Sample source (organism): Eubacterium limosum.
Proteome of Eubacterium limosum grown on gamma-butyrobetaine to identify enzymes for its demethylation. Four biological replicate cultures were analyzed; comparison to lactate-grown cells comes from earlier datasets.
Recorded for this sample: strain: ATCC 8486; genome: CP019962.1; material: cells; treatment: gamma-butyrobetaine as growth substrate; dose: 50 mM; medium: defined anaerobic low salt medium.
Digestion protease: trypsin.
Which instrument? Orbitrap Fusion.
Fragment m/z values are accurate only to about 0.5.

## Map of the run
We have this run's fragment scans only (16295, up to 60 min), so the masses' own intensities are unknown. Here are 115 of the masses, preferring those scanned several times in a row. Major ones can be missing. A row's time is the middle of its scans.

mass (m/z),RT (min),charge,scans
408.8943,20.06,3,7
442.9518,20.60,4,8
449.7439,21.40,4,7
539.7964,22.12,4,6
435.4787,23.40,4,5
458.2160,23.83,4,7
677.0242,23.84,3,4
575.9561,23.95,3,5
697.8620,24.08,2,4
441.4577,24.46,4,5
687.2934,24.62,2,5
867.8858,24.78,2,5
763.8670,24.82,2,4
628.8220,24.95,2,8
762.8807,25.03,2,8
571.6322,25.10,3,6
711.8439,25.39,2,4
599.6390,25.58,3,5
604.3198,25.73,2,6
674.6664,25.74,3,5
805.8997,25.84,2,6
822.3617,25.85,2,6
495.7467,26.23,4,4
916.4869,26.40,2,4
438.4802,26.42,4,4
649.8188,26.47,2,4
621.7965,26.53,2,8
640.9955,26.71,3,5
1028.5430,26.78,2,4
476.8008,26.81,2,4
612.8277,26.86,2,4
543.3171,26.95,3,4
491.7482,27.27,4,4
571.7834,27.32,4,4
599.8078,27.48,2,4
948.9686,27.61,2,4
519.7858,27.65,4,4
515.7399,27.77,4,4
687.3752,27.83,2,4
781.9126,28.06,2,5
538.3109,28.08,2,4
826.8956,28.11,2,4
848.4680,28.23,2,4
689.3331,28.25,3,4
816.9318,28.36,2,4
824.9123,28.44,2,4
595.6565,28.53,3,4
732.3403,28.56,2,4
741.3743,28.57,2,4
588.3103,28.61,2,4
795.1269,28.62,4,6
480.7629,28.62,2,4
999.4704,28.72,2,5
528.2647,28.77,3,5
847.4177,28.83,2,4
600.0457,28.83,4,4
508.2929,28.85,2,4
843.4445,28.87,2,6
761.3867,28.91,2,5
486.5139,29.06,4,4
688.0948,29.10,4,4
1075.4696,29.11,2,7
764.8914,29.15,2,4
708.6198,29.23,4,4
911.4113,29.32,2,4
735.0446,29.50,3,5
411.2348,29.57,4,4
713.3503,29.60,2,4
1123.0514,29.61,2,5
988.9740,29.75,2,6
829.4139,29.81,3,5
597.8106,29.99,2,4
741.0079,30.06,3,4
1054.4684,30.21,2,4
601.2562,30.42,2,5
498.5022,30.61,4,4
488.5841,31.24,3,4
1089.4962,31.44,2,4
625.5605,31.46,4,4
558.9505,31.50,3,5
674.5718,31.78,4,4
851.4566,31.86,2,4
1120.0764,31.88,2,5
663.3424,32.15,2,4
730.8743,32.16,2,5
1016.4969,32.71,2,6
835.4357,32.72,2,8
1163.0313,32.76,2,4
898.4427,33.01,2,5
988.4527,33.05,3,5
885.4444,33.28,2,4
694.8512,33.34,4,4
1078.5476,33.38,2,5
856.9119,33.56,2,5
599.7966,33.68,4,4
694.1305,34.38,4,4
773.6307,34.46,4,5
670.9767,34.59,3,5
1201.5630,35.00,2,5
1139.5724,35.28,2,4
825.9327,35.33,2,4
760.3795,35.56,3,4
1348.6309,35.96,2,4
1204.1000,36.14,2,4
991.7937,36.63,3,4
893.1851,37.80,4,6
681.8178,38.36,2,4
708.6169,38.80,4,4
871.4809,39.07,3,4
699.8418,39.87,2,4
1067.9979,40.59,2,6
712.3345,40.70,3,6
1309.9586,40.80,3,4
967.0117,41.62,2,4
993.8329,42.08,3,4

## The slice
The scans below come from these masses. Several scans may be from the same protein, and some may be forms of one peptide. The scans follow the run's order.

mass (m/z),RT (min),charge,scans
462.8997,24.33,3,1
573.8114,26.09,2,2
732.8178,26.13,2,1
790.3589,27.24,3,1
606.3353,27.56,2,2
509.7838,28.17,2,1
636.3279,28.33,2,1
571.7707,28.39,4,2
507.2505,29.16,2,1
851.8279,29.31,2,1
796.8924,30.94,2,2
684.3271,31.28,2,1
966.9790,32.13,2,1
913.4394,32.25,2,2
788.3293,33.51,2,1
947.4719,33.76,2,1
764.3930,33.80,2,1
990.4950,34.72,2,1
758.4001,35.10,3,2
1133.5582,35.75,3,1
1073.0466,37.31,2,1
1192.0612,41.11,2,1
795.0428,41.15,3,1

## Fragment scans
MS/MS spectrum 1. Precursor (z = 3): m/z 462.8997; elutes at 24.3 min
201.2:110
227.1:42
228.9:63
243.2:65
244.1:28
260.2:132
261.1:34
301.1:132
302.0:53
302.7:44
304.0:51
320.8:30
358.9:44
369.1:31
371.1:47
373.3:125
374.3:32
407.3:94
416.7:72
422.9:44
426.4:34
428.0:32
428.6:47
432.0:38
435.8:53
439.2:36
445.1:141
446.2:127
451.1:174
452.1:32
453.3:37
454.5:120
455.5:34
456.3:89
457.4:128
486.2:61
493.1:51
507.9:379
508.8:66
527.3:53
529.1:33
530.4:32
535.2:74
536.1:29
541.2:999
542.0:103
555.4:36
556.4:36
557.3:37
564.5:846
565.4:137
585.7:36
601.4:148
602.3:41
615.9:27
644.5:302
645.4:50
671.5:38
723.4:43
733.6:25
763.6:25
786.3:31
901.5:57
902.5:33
Best hit: VC[+57.0215]IIGQDPYHGK, confident, 99%
Identified fragments: 260.2 is b2, 301.1 is y5^2+ or y8^3+, 358.9 is y6^2+, 373.3 is b3, 374.3 is b3 13C, 422.9 is y7^2+, 451.1 is y8^2+, 457.4 is p-H2O^3+, 507.9 is y9^2+, 564.5 is y10^2+, 601.4 is y5, 602.3 is y5 13C, 644.5 is y11^2+, 671.5 is b6, 901.5 is y8, 902.5 is y8 13C

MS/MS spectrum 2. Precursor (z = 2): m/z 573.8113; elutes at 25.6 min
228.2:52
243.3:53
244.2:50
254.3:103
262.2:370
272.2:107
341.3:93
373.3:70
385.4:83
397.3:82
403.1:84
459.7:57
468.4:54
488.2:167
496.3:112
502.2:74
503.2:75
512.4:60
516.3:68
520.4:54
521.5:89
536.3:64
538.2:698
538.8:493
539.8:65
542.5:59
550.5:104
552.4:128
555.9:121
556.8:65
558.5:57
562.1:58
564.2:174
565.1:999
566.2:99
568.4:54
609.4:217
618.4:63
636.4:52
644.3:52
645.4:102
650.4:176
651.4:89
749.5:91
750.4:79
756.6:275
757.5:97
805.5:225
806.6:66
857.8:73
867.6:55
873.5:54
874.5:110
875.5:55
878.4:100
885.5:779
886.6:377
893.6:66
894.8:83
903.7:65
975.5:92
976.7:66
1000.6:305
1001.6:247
Best hit: RPELIFEDK, confident, 99%
Identified fragments: 254.3 is b2, 262.2 is y2, 373.3 is y3-H2O, 468.4 is a4, 496.3 is b4, 520.4 is y4-H2O, 538.2 is y4, 565.1 is p-H2O^2+, 609.4 is b5, 651.4 is y5, 756.6 is b6, 757.5 is b6 13C, 867.6 is b7-H2O, 885.5 is b7, 886.6 is b7 13C, 893.6 is y7, 1000.6 is b8, 1001.6 is b8 13C

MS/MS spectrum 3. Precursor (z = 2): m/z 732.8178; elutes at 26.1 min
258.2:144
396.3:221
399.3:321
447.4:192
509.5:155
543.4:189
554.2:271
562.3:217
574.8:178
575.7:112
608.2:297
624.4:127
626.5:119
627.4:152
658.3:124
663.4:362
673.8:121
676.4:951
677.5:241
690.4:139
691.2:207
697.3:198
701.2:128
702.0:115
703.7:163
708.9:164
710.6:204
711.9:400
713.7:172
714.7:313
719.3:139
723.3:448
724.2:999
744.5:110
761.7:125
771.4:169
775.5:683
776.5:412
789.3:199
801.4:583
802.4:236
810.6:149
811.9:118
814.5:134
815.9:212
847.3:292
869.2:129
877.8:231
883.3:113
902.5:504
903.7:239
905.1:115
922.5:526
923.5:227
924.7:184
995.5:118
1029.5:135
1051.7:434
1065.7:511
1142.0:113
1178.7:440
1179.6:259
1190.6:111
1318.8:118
Best hit: YSYEFVNDN[+0.9840]GQK, probable, 90%
Identified fragments: 258.2 is y2-NH3, 396.3 is b3-H2O, 447.4 is y4, 543.4 is b4, 562.3 is y5, 608.2 is y10^2+, 658.3 is y6-H2O, 676.4 is y6, 677.5 is y6 13C, 690.4 is b5, 724.2 is p-H2O^2+, 771.4 is b6-H2O, 775.5 is y7, 776.5 is y7 13C, 922.5 is y8, 923.5 is y8 13C, 1051.7 is y9, 1190.6 is b10, 1318.8 is b11

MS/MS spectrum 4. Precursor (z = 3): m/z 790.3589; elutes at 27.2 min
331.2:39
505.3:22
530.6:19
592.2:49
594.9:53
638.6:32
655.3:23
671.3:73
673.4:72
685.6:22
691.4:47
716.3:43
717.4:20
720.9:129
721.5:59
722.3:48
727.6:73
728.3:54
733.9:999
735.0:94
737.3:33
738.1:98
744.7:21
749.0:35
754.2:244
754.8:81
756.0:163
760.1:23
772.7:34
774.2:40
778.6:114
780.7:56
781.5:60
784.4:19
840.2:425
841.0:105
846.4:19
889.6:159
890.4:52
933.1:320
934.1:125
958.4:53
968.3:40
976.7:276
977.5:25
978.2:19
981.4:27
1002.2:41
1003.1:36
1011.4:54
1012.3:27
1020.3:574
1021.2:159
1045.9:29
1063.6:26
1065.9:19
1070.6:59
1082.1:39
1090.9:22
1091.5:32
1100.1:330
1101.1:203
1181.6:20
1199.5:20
Best hit: GIC[+57.0215]SSSVTAC[+57.0215]ASGTNSIGEAFHR, confident, 99%
Identified fragments: 331.2 is b3, 505.3 is b5, 592.2 is b6, 594.9 is y11^2+, 691.4 is b7, 716.3 is y6, 717.4 is y6 13C, 733.9 is y21^3+, 754.2 is y14^2+, 840.2 is y16^2+, 889.6 is y17^2+, 933.1 is y18^2+, 976.7 is y19^2+, 1020.3 is y20^2+, 1100.1 is y21^2+, 1181.6 is b12

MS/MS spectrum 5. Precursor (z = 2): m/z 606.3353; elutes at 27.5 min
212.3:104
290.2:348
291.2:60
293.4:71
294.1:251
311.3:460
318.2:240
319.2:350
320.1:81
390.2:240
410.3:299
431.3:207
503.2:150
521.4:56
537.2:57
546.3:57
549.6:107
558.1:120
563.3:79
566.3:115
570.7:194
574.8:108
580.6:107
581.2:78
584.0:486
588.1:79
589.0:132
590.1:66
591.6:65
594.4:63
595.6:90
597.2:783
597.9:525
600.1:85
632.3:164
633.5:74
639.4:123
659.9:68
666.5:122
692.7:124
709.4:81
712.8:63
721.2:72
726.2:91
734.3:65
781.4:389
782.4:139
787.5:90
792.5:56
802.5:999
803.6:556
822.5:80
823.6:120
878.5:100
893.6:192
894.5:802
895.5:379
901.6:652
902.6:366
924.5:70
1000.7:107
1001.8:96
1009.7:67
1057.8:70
Best hit: not identified

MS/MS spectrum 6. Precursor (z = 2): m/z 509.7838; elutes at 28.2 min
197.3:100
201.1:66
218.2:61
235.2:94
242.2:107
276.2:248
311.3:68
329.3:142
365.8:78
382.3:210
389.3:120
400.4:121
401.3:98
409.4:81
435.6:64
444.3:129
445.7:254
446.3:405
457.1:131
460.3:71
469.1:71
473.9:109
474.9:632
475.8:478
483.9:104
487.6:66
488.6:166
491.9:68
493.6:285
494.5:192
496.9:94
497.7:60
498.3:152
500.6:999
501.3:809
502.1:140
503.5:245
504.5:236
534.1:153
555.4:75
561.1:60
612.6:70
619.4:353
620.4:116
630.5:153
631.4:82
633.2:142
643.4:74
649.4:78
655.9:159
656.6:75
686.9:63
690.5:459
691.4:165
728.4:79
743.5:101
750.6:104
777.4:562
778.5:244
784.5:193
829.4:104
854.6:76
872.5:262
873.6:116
Best hit: AGLSAMVLEK, confident, 99%
Identified fragments: 242.2 is b3, 276.2 is y2, 311.3 is b4-H2O, 329.3 is b4, 382.3 is b5-H2O, 389.3 is y3, 400.4 is b5, 500.6 is p-H2O^2+, 619.4 is y5, 620.4 is y5 13C, 630.5 is b7, 631.4 is b7 13C, 690.5 is y6, 691.4 is y6 13C, 743.5 is b8, 777.4 is y7, 778.5 is y7 13C, 854.6 is b9-H2O, 872.5 is b9, 873.6 is b9 13C

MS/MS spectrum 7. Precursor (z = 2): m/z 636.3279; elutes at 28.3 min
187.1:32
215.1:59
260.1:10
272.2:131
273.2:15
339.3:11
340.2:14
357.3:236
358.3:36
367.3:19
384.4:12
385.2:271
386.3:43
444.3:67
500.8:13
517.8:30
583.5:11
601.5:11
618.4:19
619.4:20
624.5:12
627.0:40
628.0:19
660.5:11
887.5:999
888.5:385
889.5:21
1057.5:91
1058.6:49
Best hit: TLGIPEEDELR, probable, 90%
Identified fragments: 187.1 is a2, 215.1 is b2, 272.2 is b3, 357.3 is a4, 385.2 is b4, 386.3 is b4 13C, 444.3 is y7^2+, 887.5 is y7, 888.5 is y7 13C, 1057.5 is y9, 1058.6 is y9 13C

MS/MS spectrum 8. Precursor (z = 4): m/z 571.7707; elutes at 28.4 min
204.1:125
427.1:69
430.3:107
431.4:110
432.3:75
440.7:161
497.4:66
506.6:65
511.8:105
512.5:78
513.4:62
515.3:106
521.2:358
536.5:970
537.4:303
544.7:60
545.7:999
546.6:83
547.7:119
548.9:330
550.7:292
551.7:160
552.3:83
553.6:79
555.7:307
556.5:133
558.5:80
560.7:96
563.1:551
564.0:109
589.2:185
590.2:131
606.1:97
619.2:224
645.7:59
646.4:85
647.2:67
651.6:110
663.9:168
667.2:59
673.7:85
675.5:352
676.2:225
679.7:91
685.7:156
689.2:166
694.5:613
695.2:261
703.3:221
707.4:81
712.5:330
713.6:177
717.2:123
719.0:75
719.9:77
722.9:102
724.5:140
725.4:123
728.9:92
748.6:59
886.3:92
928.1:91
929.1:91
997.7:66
Best hit: M[+15.9949]NAHTATHLDAPFHFFPEGK, confident, 98%
Identified fragments: 204.1 is y2, 430.3 is y4, 431.4 is y7^2+ or y11^3+, 440.7 is b8^2+, 497.4 is b9^2+, 521.2 is b14^3+, 545.7 is b10-H2O^2+, 553.6 is y9^2+, 589.2 is y10^2+, 619.2 is b16^3+, 646.4 is y11^2+, 651.6 is y17^3+ or b17^3+, 675.5 is y18^3+, 703.3 is y12^2+ or b13-H2O^2+, 712.5 is b13^2+, 724.5 is y6, 928.1 is b16^2+

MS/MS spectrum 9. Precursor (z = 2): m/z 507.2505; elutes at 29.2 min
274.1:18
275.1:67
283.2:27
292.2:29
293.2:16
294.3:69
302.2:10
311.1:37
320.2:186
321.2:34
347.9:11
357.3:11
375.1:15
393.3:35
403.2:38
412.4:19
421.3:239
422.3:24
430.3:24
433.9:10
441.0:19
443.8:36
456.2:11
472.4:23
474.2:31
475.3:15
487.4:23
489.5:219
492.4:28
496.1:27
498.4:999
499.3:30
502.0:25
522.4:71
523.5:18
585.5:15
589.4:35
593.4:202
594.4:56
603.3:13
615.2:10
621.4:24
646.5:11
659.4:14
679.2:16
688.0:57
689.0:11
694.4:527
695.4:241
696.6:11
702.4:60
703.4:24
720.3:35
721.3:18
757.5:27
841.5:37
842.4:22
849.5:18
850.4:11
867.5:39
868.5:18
Best hit: DGFTAEVFK, confident, 99%
Identified fragments: 292.2 is a3, 294.3 is y2, 320.2 is b3, 393.3 is y3, 403.2 is b4-H2O, 421.3 is b4 or y7^2+, 474.2 is b5-H2O, 492.4 is b5, 498.4 is p-H2O^2+, 522.4 is y4, 523.5 is y4 13C, 593.4 is y5, 594.4 is y5 13C, 621.4 is b6, 694.4 is y6, 695.4 is y6 13C, 702.4 is b7-H2O, 703.4 is b7-H2O 13C, 720.3 is b7, 721.3 is b7 13C, 841.5 is y7, 842.4 is y7 13C, 867.5 is b8, 868.5 is b8 13C

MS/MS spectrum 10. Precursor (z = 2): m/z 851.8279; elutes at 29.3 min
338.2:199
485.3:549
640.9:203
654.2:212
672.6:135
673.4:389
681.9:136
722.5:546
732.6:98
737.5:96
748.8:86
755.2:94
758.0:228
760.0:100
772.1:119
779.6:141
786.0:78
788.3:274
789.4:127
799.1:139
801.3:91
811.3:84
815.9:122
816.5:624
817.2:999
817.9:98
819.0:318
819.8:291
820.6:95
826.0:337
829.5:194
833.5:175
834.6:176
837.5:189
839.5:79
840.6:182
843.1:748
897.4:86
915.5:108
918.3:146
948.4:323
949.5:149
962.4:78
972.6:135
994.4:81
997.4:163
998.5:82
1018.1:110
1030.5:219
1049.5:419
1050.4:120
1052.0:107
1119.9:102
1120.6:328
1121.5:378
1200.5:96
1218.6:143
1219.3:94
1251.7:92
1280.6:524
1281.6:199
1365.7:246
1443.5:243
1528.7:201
Best hit: GMAYC[+57.0215]ATC[+57.0215]DGMFYR, confident, 99%
Identified fragments: 338.2 is y2, 485.3 is y3, 640.9 is y10^2+, 654.2 is b6, 673.4 is y5, 722.5 is y11^2+, 755.2 is b7, 758.0 is y12^2+, 788.3 is y6, 789.4 is y6 13C, 843.1 is p-H2O^2+, 897.4 is b8-H2O, 915.5 is b8, 948.4 is y7, 949.5 is y7 13C, 1030.5 is b9, 1049.5 is y8, 1050.4 is y8 13C, 1120.6 is y9, 1200.5 is b11-H2O, 1218.6 is b11, 1280.6 is y10, 1281.6 is y10 13C, 1365.7 is b12, 1443.5 is y11, 1528.7 is b13

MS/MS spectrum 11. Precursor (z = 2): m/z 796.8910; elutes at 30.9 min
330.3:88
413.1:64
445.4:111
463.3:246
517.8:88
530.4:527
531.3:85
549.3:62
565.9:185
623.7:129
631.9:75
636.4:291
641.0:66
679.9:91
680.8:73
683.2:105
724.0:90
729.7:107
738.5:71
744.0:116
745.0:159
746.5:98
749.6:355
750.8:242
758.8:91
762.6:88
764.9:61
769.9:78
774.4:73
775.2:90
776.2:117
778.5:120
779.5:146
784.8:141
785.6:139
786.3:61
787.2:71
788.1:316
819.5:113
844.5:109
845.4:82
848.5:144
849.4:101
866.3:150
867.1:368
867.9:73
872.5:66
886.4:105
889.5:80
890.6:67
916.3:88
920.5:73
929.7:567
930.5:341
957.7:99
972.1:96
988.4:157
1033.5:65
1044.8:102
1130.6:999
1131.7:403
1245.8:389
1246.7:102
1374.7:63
Best hit: FSIDPNAVISEESGK, confident, 99%
Identified fragments: 330.3 is b3-H2O, 463.3 is b4, 549.3 is y5, 565.9 is y11^2+, 636.4 is y6, 679.9 is y13^2+, 749.6 is y7, 788.1 is p-H2O^2+, 844.5 is b8, 848.5 is y8, 849.4 is y8 13C, 1033.5 is y10, 1130.6 is y11, 1131.7 is y11 13C, 1245.8 is y12, 1246.7 is y12 13C

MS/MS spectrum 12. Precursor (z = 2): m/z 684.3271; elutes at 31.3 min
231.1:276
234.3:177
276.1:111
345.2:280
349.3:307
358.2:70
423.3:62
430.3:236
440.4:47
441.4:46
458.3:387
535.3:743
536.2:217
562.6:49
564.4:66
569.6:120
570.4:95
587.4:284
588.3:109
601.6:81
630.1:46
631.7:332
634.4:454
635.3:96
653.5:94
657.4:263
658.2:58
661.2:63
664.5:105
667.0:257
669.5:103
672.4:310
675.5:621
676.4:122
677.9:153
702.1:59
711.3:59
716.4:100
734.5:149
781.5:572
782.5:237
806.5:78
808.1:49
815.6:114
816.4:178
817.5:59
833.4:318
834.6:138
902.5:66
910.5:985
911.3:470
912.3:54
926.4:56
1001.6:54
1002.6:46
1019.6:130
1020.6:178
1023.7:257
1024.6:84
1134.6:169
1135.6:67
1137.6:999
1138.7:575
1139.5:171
Best hit: TENIEFVWDSK, confident, 99%
Identified fragments: 231.1 is b2, 234.3 is y2, 345.2 is b3, 349.3 is y3, 430.3 is a4, 440.4 is b4-H2O, 458.3 is b4, 535.3 is y4, 536.2 is y4 13C, 569.6 is y9^2+, 587.4 is b5, 588.3 is b5 13C, 634.4 is y5, 635.3 is y5 13C, 675.5 is p-H2O^2+, 716.4 is b6-H2O, 734.5 is b6, 781.5 is y6, 782.5 is y6 13C, 816.4 is b7-NH3, 817.5 is b7-NH3 13C, 833.4 is b7, 834.6 is b7 13C, 910.5 is y7, 911.3 is y7 13C, 1001.6 is b8-H2O, 1019.6 is b8, 1023.7 is y8, 1024.6 is y8 13C, 1134.6 is b9, 1135.6 is b9 13C, 1137.6 is y9, 1138.7 is y9 13C

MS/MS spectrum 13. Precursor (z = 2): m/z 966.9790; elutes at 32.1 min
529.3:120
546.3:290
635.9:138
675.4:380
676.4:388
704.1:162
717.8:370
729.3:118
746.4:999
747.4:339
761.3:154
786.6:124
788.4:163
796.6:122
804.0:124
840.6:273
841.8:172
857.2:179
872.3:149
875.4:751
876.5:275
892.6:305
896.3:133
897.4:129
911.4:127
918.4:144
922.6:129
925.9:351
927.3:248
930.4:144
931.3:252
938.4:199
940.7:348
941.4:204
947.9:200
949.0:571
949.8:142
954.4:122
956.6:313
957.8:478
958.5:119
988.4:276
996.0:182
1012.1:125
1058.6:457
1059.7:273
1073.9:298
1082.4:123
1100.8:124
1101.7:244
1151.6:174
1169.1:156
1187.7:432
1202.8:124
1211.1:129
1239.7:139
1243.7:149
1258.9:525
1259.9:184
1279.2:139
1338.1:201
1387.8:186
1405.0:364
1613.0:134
Best hit: SSQLLSDTLLEAEQNER, confident, 99%
Identified fragments: 529.3 is b5 or y4-NH3, 546.3 is y4, 675.4 is y5, 746.4 is y6, 747.4 is y6 13C, 875.4 is y7, 876.5 is y7 13C, 957.8 is p-H2O^2+, 988.4 is y8, 1058.6 is b10, 1059.7 is b10 13C, 1101.7 is y9, 1187.7 is b11, 1202.8 is y10, 1387.8 is b13

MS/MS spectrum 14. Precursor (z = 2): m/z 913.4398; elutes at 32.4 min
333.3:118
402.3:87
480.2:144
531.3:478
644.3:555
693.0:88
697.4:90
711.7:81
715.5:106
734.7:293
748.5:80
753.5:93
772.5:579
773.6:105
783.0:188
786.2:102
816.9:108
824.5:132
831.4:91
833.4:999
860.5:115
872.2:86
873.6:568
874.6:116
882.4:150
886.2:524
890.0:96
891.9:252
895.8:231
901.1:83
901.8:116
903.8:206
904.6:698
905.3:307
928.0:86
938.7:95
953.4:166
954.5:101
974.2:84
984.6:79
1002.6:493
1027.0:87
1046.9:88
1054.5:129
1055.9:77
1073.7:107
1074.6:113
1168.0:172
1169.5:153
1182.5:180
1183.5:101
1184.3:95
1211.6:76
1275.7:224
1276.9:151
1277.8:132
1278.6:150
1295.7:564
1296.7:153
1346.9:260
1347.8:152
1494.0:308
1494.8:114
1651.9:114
Best hit: NFAFADSAETGAIENLR, confident, 99%
Identified fragments: 333.3 is b3, 402.3 is y3, 480.2 is b4, 531.3 is y4, 644.3 is y5, 697.4 is y6-H2O, 715.5 is y6, 753.5 is b7, 772.5 is y7, 773.6 is y7 13C, 783.0 is y15^2+, 824.5 is b8, 873.6 is y8, 874.6 is y8 13C, 904.6 is p-H2O^2+, 905.3 is p-NH3^2+, 953.4 is b9, 954.5 is b9 13C, 984.6 is y9-H2O, 1002.6 is y9, 1054.5 is b10, 1073.7 is y10, 1182.5 is b12, 1183.5 is b12 13C, 1275.7 is y12, 1276.9 is y12 13C, 1278.6 is b13-NH3, 1295.7 is b13, 1296.7 is b13 13C, 1346.9 is y13, 1347.8 is y13 13C, 1651.9 is b16

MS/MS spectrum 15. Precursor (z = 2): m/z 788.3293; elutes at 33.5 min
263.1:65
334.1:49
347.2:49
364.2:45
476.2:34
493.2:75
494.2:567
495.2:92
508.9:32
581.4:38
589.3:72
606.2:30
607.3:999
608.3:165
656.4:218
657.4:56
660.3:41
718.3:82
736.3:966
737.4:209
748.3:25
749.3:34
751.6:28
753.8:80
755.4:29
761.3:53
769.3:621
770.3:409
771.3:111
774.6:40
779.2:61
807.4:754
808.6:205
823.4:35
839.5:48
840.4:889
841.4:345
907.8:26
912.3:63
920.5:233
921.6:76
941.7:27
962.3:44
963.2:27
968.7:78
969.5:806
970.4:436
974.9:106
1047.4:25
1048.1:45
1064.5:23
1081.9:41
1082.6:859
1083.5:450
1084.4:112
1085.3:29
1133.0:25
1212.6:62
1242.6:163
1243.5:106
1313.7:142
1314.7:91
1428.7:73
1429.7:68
Best hit: YAEEYLAELC[+57.0215]ADE, confident, 99%
Identified fragments: 263.1 is y2, 334.1 is y3, 364.2 is b3, 476.2 is y4-H2O, 493.2 is b4, 494.2 is y4, 495.2 is y4 13C, 589.3 is y5-H2O, 607.3 is y5, 608.3 is y5 13C, 656.4 is b5, 657.4 is b5 13C, 718.3 is y6-H2O, 736.3 is y6, 737.4 is y6 13C, 769.3 is b6, 807.4 is y7, 808.6 is y7 13C, 823.4 is b7-NH3, 840.4 is b7, 841.4 is b7 13C, 920.5 is y8, 921.6 is y8 13C, 969.5 is b8, 970.4 is b8 13C, 1064.5 is b9-H2O, 1082.6 is b9, 1083.5 is y9, 1084.4 is y9 13C, 1212.6 is y10, 1242.6 is b10, 1243.5 is b10 13C, 1313.7 is b11, 1314.7 is b11 13C, 1428.7 is b12, 1429.7 is b12 13C

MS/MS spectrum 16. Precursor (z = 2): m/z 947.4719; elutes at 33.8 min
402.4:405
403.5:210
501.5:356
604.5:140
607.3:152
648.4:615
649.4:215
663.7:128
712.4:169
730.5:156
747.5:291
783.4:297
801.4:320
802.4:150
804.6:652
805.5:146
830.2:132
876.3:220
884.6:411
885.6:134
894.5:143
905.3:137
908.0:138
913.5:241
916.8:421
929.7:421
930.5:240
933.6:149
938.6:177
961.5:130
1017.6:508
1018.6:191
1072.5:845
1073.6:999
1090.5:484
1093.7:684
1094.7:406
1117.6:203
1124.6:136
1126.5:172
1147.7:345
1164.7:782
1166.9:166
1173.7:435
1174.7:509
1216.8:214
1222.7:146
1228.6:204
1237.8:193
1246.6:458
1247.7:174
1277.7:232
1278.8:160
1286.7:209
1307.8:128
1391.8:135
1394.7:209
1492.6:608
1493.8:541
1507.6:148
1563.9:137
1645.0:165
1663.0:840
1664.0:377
Best hit: TGEVTELAC[+57.0215]EGVFVAVGR, confident, 99%
Identified fragments: 402.4 is y4, 501.5 is y5, 648.4 is y6, 649.4 is y6 13C, 712.4 is b7-H2O, 730.5 is b7, 747.5 is y7, 783.4 is b8-H2O, 801.4 is b8, 802.4 is b8 13C, 804.6 is y8, 805.5 is y8 13C, 933.6 is y9, 938.6 is p-H2O^2+, 961.5 is b9, 1072.5 is b10-H2O, 1090.5 is b10, 1093.7 is y10, 1094.7 is y10 13C, 1147.7 is b11, 1164.7 is y11, 1228.6 is b12-H2O, 1246.6 is b12, 1247.7 is b12 13C, 1277.7 is y12, 1278.8 is y12 13C, 1492.6 is b14, 1493.8 is b14 13C, 1507.6 is y14, 1563.9 is b15, 1645.0 is b16-H2O, 1663.0 is b16, 1664.0 is b16 13C

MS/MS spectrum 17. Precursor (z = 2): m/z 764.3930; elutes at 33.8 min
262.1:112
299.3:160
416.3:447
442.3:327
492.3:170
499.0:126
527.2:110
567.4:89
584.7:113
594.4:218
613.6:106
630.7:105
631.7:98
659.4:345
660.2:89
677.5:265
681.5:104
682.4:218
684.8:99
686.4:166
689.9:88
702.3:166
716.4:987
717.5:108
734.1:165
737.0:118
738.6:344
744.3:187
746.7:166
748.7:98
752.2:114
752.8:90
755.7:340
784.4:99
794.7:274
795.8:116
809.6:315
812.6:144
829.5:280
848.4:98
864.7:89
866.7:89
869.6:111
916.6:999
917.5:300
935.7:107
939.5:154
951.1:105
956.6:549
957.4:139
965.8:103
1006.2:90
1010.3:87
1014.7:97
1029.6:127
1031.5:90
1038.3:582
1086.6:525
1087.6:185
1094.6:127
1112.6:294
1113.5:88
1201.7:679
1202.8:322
Best hit: GVGIDGLSIGGWGPDK, confident, 99%
Identified fragments: 262.1 is y2, 299.3 is a4, 416.3 is y4, 442.3 is b5, 594.4 is b7-H2O, 659.4 is y6, 660.2 is y6 13C, 716.4 is y7, 717.5 is y7 13C, 755.7 is p-H2O^2+, 812.6 is b9, 829.5 is y8, 869.6 is b10, 916.6 is y9, 917.5 is y9 13C, 1029.6 is y10, 1086.6 is y11, 1087.6 is y11 13C, 1094.6 is b12-H2O, 1112.6 is b12, 1113.5 is b12 13C, 1201.7 is y12, 1202.8 is y12 13C

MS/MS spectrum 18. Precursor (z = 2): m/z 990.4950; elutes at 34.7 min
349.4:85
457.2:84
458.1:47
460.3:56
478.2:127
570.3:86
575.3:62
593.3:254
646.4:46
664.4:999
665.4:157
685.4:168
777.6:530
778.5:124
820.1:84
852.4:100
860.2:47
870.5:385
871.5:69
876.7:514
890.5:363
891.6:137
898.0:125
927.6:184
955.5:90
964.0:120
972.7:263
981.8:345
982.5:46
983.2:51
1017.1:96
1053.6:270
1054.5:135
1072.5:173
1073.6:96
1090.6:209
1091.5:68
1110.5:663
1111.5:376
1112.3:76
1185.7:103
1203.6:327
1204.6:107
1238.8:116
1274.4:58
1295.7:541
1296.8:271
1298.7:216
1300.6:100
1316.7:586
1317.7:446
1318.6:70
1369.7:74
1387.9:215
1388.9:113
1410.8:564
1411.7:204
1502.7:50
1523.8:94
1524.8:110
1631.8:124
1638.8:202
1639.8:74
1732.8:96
Best hit: DILDLDGQGYLIADETTK, confident, 99%
Identified fragments: 349.4 is y3, 457.2 is b4, 460.3 is y4-H2O, 478.2 is y4, 570.3 is b5, 575.3 is y5-H2O, 593.3 is y5, 646.4 is y6-H2O, 664.4 is y6, 665.4 is y6 13C, 685.4 is b6, 777.6 is y7, 778.5 is y7 13C, 820.1 is y15^2+, 852.4 is b8-H2O, 870.5 is b8, 871.5 is b8 13C, 876.7 is y16^2+, 890.5 is y8, 891.6 is y8 13C, 927.6 is b9, 981.8 is p-H2O^2+, 1053.6 is y9, 1054.5 is y9 13C, 1072.5 is b10-H2O, 1090.6 is b10, 1091.5 is b10 13C, 1110.5 is y10, 1111.5 is y10 13C, 1185.7 is b11-H2O, 1203.6 is b11, 1204.6 is b11 13C, 1238.8 is y11, 1295.7 is y12, 1296.8 is y12 13C, 1298.7 is b12-H2O, 1316.7 is b12, 1317.7 is b12 13C, 1369.7 is b13-H2O, 1387.9 is b13, 1388.9 is b13 13C, 1410.8 is y13, 1411.7 is y13 13C, 1502.7 is b14, 1523.8 is y14, 1524.8 is y14 13C, 1631.8 is b15, 1638.8 is y15, 1639.8 is y15 13C, 1732.8 is b16

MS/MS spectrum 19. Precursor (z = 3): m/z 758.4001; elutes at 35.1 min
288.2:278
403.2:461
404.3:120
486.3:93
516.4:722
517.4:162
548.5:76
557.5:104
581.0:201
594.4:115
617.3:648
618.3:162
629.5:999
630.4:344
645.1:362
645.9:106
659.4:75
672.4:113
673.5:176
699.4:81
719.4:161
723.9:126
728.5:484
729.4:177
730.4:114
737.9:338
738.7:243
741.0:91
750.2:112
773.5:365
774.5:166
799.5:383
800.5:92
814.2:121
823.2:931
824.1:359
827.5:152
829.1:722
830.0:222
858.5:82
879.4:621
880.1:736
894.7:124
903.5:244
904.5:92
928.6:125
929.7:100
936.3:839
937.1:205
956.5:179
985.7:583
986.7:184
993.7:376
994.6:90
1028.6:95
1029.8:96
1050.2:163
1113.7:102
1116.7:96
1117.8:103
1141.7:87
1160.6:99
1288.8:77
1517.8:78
Best hit: KIDEMPIEGFQGEAVIIDLR, confident, 99%
Identified fragments: 288.2 is y2, 403.2 is y3, 404.3 is y3 13C, 486.3 is b4, 516.4 is y4, 517.4 is y4 13C, 548.5 is y10-H2O^2+, 557.5 is y10^2+, 581.0 is b10^2+, 617.3 is b5, 618.3 is b5 13C, 629.5 is y5, 630.4 is y5 13C, 645.1 is b11^2+, 659.4 is y12^2+, 673.5 is b12^2+, 723.9 is y13^2+, 728.5 is y6, 729.4 is y6 13C, 737.9 is b13^2+, 773.5 is b14^2+, 799.5 is y7, 800.5 is y7 13C, 823.2 is b15^2+, 827.5 is b7, 829.1 is y15^2+, 879.4 is b16^2+, 894.7 is y16^2+, 928.6 is y8, 936.3 is b17^2+, 956.5 is b8, 985.7 is y9, 986.7 is y9 13C, 993.7 is b18^2+, 1050.2 is b19^2+, 1113.7 is y10, 1160.6 is b10, 1288.8 is b11, 1517.8 is a14

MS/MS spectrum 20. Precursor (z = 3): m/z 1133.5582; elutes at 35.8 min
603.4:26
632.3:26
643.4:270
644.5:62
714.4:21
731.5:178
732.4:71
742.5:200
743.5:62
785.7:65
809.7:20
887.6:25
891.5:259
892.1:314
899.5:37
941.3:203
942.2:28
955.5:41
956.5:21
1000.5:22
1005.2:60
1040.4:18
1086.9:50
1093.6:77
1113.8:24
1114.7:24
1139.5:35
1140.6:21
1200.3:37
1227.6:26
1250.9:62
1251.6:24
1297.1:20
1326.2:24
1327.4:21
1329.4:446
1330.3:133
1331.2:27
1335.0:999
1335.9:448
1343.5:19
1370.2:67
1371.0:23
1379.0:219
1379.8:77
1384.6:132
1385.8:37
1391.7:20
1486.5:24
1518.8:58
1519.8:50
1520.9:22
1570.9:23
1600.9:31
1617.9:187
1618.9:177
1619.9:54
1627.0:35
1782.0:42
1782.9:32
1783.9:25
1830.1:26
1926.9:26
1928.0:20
Best hit: ALQDGFVPATLNYQVPDPEC[+57.0215]DLNVVPNEGVK, confident, 99%
Identified fragments: 632.3 is b6, 643.4 is y6, 644.5 is y6 13C, 714.4 is b7-NH3, 731.5 is b7, 732.4 is b7 13C, 742.5 is y7, 743.5 is y7 13C, 809.7 is b15^2+, 891.5 is y16^2+, 899.5 is b9, 941.3 is y17^2+, 1000.5 is b10, 1005.2 is y18^2+, 1113.8 is b11, 1200.3 is y21^2+, 1227.6 is b12, 1250.9 is y22^2+, 1329.4 is b24^2+, 1335.0 is y24^2+, 1379.0 is b25^2+, 1384.6 is y25^2+, 1486.5 is y27^2+, 1518.8 is b14, 1519.8 is b14 13C, 1617.9 is b15, 1618.9 is b15 13C, 1627.0 is b30^2+, 1782.0 is y16, 1782.9 is y16 13C, 1830.1 is b17, 1926.9 is b18, 1928.0 is b18 13C

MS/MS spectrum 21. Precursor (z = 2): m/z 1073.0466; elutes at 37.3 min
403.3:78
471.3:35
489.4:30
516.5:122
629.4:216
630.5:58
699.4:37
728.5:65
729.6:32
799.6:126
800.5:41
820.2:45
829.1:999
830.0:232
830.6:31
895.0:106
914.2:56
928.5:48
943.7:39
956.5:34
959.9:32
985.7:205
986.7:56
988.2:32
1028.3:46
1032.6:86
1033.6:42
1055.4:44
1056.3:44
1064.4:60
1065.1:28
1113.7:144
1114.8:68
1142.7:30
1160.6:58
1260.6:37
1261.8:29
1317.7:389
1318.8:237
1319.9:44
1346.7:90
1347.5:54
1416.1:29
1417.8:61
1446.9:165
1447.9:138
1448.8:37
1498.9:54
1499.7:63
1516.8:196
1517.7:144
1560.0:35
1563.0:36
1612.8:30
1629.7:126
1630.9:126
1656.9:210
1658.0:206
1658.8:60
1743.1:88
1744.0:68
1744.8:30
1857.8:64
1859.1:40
Against scan 19, this peptide measures about 128.10 Da lighter. Shared peaks include scan 19's y5, y6, y7, y8, y9, y10, y15^2+ and y16^2+. Moved by the same mass: scan 19's b5 to 489.4 (b4 here), b7 to 699.4 (b6 here), b10 to 1032.6 (b9 here), b11 to 1160.6 (b10 here).
Best hit: IDEMPIEGFQGEAVIIDLR, confident, 99%
Identified fragments: 403.3 is y3, 471.3 is b4-H2O, 489.4 is b4, 516.5 is y4, 629.4 is y5, 630.5 is y5 13C, 699.4 is b6, 728.5 is y6, 729.6 is y6 13C, 799.6 is y7, 829.1 is y15^2+, 895.0 is y16^2+, 928.5 is y8, 985.7 is y9, 986.7 is y9 13C, 1032.6 is b9, 1033.6 is b9 13C, 1064.4 is p-H2O^2+, 1113.7 is y10, 1114.8 is y10 13C, 1142.7 is b10-H2O, 1160.6 is b10, 1317.7 is y12, 1318.8 is y12 13C, 1346.7 is b12, 1347.5 is b12 13C, 1417.8 is b13, 1446.9 is y13, 1447.9 is y13 13C, 1498.9 is b14-H2O, 1499.7 is b14-NH3, 1516.8 is b14, 1517.7 is b14 13C, 1560.0 is y14, 1612.8 is b15-NH3, 1629.7 is b15, 1630.9 is b15 13C, 1656.9 is y15, 1658.0 is y15 13C, 1743.1 is b16, 1744.0 is b16 13C, 1857.8 is b17

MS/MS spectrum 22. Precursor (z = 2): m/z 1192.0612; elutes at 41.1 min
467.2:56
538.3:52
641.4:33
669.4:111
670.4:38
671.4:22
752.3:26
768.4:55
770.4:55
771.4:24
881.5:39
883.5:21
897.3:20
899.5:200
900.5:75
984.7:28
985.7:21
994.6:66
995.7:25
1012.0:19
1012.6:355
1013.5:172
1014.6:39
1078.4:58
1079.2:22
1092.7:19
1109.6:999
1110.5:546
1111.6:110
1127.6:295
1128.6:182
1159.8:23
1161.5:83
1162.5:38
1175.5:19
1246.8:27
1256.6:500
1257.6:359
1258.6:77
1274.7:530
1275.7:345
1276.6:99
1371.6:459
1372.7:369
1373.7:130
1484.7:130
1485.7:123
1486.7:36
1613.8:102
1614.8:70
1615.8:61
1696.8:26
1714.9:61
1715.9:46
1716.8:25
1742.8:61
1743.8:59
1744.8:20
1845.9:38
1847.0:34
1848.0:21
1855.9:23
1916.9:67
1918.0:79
Best hit: EVWLLEEIDFPDEVMAYER, confident, 99%
Identified fragments: 467.2 is y3, 538.3 is y4, 641.4 is b5, 669.4 is y5, 670.4 is y5 13C, 752.3 is b6-H2O, 768.4 is y6, 770.4 is b6, 771.4 is b6 13C, 881.5 is b7-H2O, 897.3 is y7, 899.5 is b7, 900.5 is b7 13C, 984.7 is a8, 994.6 is b8-H2O, 995.7 is b8-H2O 13C, 1012.6 is b8, 1013.5 is b8 13C, 1109.6 is y9, 1110.5 is y9 13C, 1127.6 is b9, 1128.6 is b9 13C, 1256.6 is y10, 1257.6 is y10 13C, 1274.7 is b10, 1275.7 is b10 13C, 1371.6 is y11, 1372.7 is y11 13C, 1484.7 is y12, 1485.7 is y12 13C, 1486.7 is b12, 1613.8 is y13, 1614.8 is y13 13C, 1615.8 is b13, 1696.8 is b14-H2O, 1714.9 is b14, 1715.9 is b14 13C, 1742.8 is y14, 1743.8 is y14 13C, 1845.9 is b15, 1847.0 is b15 13C, 1855.9 is y15, 1916.9 is b16, 1918.0 is b16 13C

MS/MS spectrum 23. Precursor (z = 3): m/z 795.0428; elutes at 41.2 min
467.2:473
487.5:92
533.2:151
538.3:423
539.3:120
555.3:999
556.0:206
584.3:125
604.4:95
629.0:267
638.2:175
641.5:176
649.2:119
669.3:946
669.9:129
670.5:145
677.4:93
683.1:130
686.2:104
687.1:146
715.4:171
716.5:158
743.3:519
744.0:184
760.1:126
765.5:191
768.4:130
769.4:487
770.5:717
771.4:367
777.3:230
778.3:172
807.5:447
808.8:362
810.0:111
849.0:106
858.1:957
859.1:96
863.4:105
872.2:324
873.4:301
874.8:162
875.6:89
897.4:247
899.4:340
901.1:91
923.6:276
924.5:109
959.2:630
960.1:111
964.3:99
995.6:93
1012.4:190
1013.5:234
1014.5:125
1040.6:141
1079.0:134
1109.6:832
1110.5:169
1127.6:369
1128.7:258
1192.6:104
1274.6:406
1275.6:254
Same neutral mass as scan 22, at another charge and at about the same time. Recurring here: scan 22's b7, b10, y3, y4, y5, y6, y7 and y9.
Best hit: EVWLLEEIDFPDEVMAYER, confident, 99%
Identified fragments: 467.2 is y3, 538.3 is y4, 539.3 is y4 13C, 555.3 is y9^2+, 629.0 is y10^2+ or b10-H2O^2+, 669.3 is y5, 677.4 is b11-H2O^2+ or y11-H2O^2+, 686.2 is y11^2+ or b11^2+, 743.3 is y12^2+, 744.0 is b12^2+, 768.4 is y6, 770.5 is b6, 771.4 is b6 13C, 807.5 is y13^2+, 808.8 is b13^2+, 849.0 is b14-H2O^2+, 858.1 is b14^2+, 872.2 is y14^2+, 897.4 is y7, 899.4 is b7, 923.6 is b15^2+, 959.2 is b16^2+, 1012.4 is y8, 1040.6 is b17^2+, 1109.6 is y9, 1110.5 is y9 13C, 1127.6 is b9 or y18^2+, 1274.6 is b10, 1275.6 is b10 13C

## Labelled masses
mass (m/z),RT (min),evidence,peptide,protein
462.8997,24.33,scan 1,VC[+57.0215]IIGQDPYHGK,ung
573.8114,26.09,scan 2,RPELIFEDK,ArsC family transcriptional regulator (A0AAC9W223)
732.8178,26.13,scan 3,YSYEFVNDN[+0.9840]GQK,Ribbon-helix-helix protein CopG domain-containing protein (A0AAC9QVE2)
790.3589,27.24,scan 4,GIC[+57.0215]SSSVTAC[+57.0215]ASGTNSIGEAFHR,fabF
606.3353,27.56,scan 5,unknown,-
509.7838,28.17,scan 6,AGLSAMVLEK,Thioredoxin reductase (A0AAC9QR05)
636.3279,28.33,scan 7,TLGIPEEDELR,Thioredoxin reductase (A0AAC9QR05)
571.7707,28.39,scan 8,M[+15.9949]NAHTATHLDAPFHFFPEGK,Cyclase family protein (A0AAC9QVV9)
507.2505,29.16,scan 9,DGFTAEVFK,Cyclase family protein (A0AAC9QVV9)
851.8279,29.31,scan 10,GMAYC[+57.0215]ATC[+57.0215]DGMFYR,Thioredoxin reductase (A0AAC9QR05)
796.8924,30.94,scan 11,FSIDPNAVISEESGK,Uncharacterized protein (A0AAC9QVU2)
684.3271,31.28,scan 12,TENIEFVWDSK,Thioredoxin reductase (A0AAC9QR05)
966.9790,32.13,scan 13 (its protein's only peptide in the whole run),SSQLLSDTLLEAEQNER,smc (rests on one peptide)
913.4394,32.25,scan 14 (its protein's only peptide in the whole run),NFAFADSAETGAIENLR,ruvA (rests on one peptide)
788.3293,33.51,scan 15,YAEEYLAELC[+57.0215]ADE,Thioredoxin reductase (A0AAC9QR05)
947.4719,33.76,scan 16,TGEVTELAC[+57.0215]EGVFVAVGR,Thioredoxin reductase (A0AAC9QR05)
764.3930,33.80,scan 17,GVGIDGLSIGGWGPDK,Cyclase family protein (A0AAC9QVV9)
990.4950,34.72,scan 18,DILDLDGQGYLIADETTK,Thioredoxin reductase (A0AAC9QR05)
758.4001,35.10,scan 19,KIDEMPIEGFQGEAVIIDLR,Cyclase family protein (A0AAC9QVV9)
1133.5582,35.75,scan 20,ALQDGFVPATLNYQVPDPEC[+57.0215]DLNVVPNEGVK,fabF
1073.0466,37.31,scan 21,IDEMPIEGFQGEAVIIDLR,Cyclase family protein (A0AAC9QVV9)
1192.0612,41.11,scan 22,EVWLLEEIDFPDEVMAYER,Cyclase family protein (A0AAC9QVV9)
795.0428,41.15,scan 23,EVWLLEEIDFPDEVMAYER,Cyclase family protein (A0AAC9QVV9)

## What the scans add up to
- Scans 4 and 20: 2 peptides of 3-oxoacyl-[acyl-carrier-protein] synthase 2 (fabF, A0ABT5UJR2). These scans cover residues 153-175 and 354-384 of its 411 residues.
- Scans 6, 7, 10, 12, 15, 16 and 18: 7 peptides of Thioredoxin reductase (B2M23_00635, A0AAC9QR05). These scans cover residues 27-36, 118-128, 131-144, 193-203, 223-240, 249-266 and 299-311 of its 311 residues.
- Scans 8, 9, 17, 19, 21, 22 and 23: 6 peptides of Cyclase family protein (B2M23_14780, A0AAC9QVV9). These scans cover residues 39-87, 151-166 and 178-196 of its 220 residues.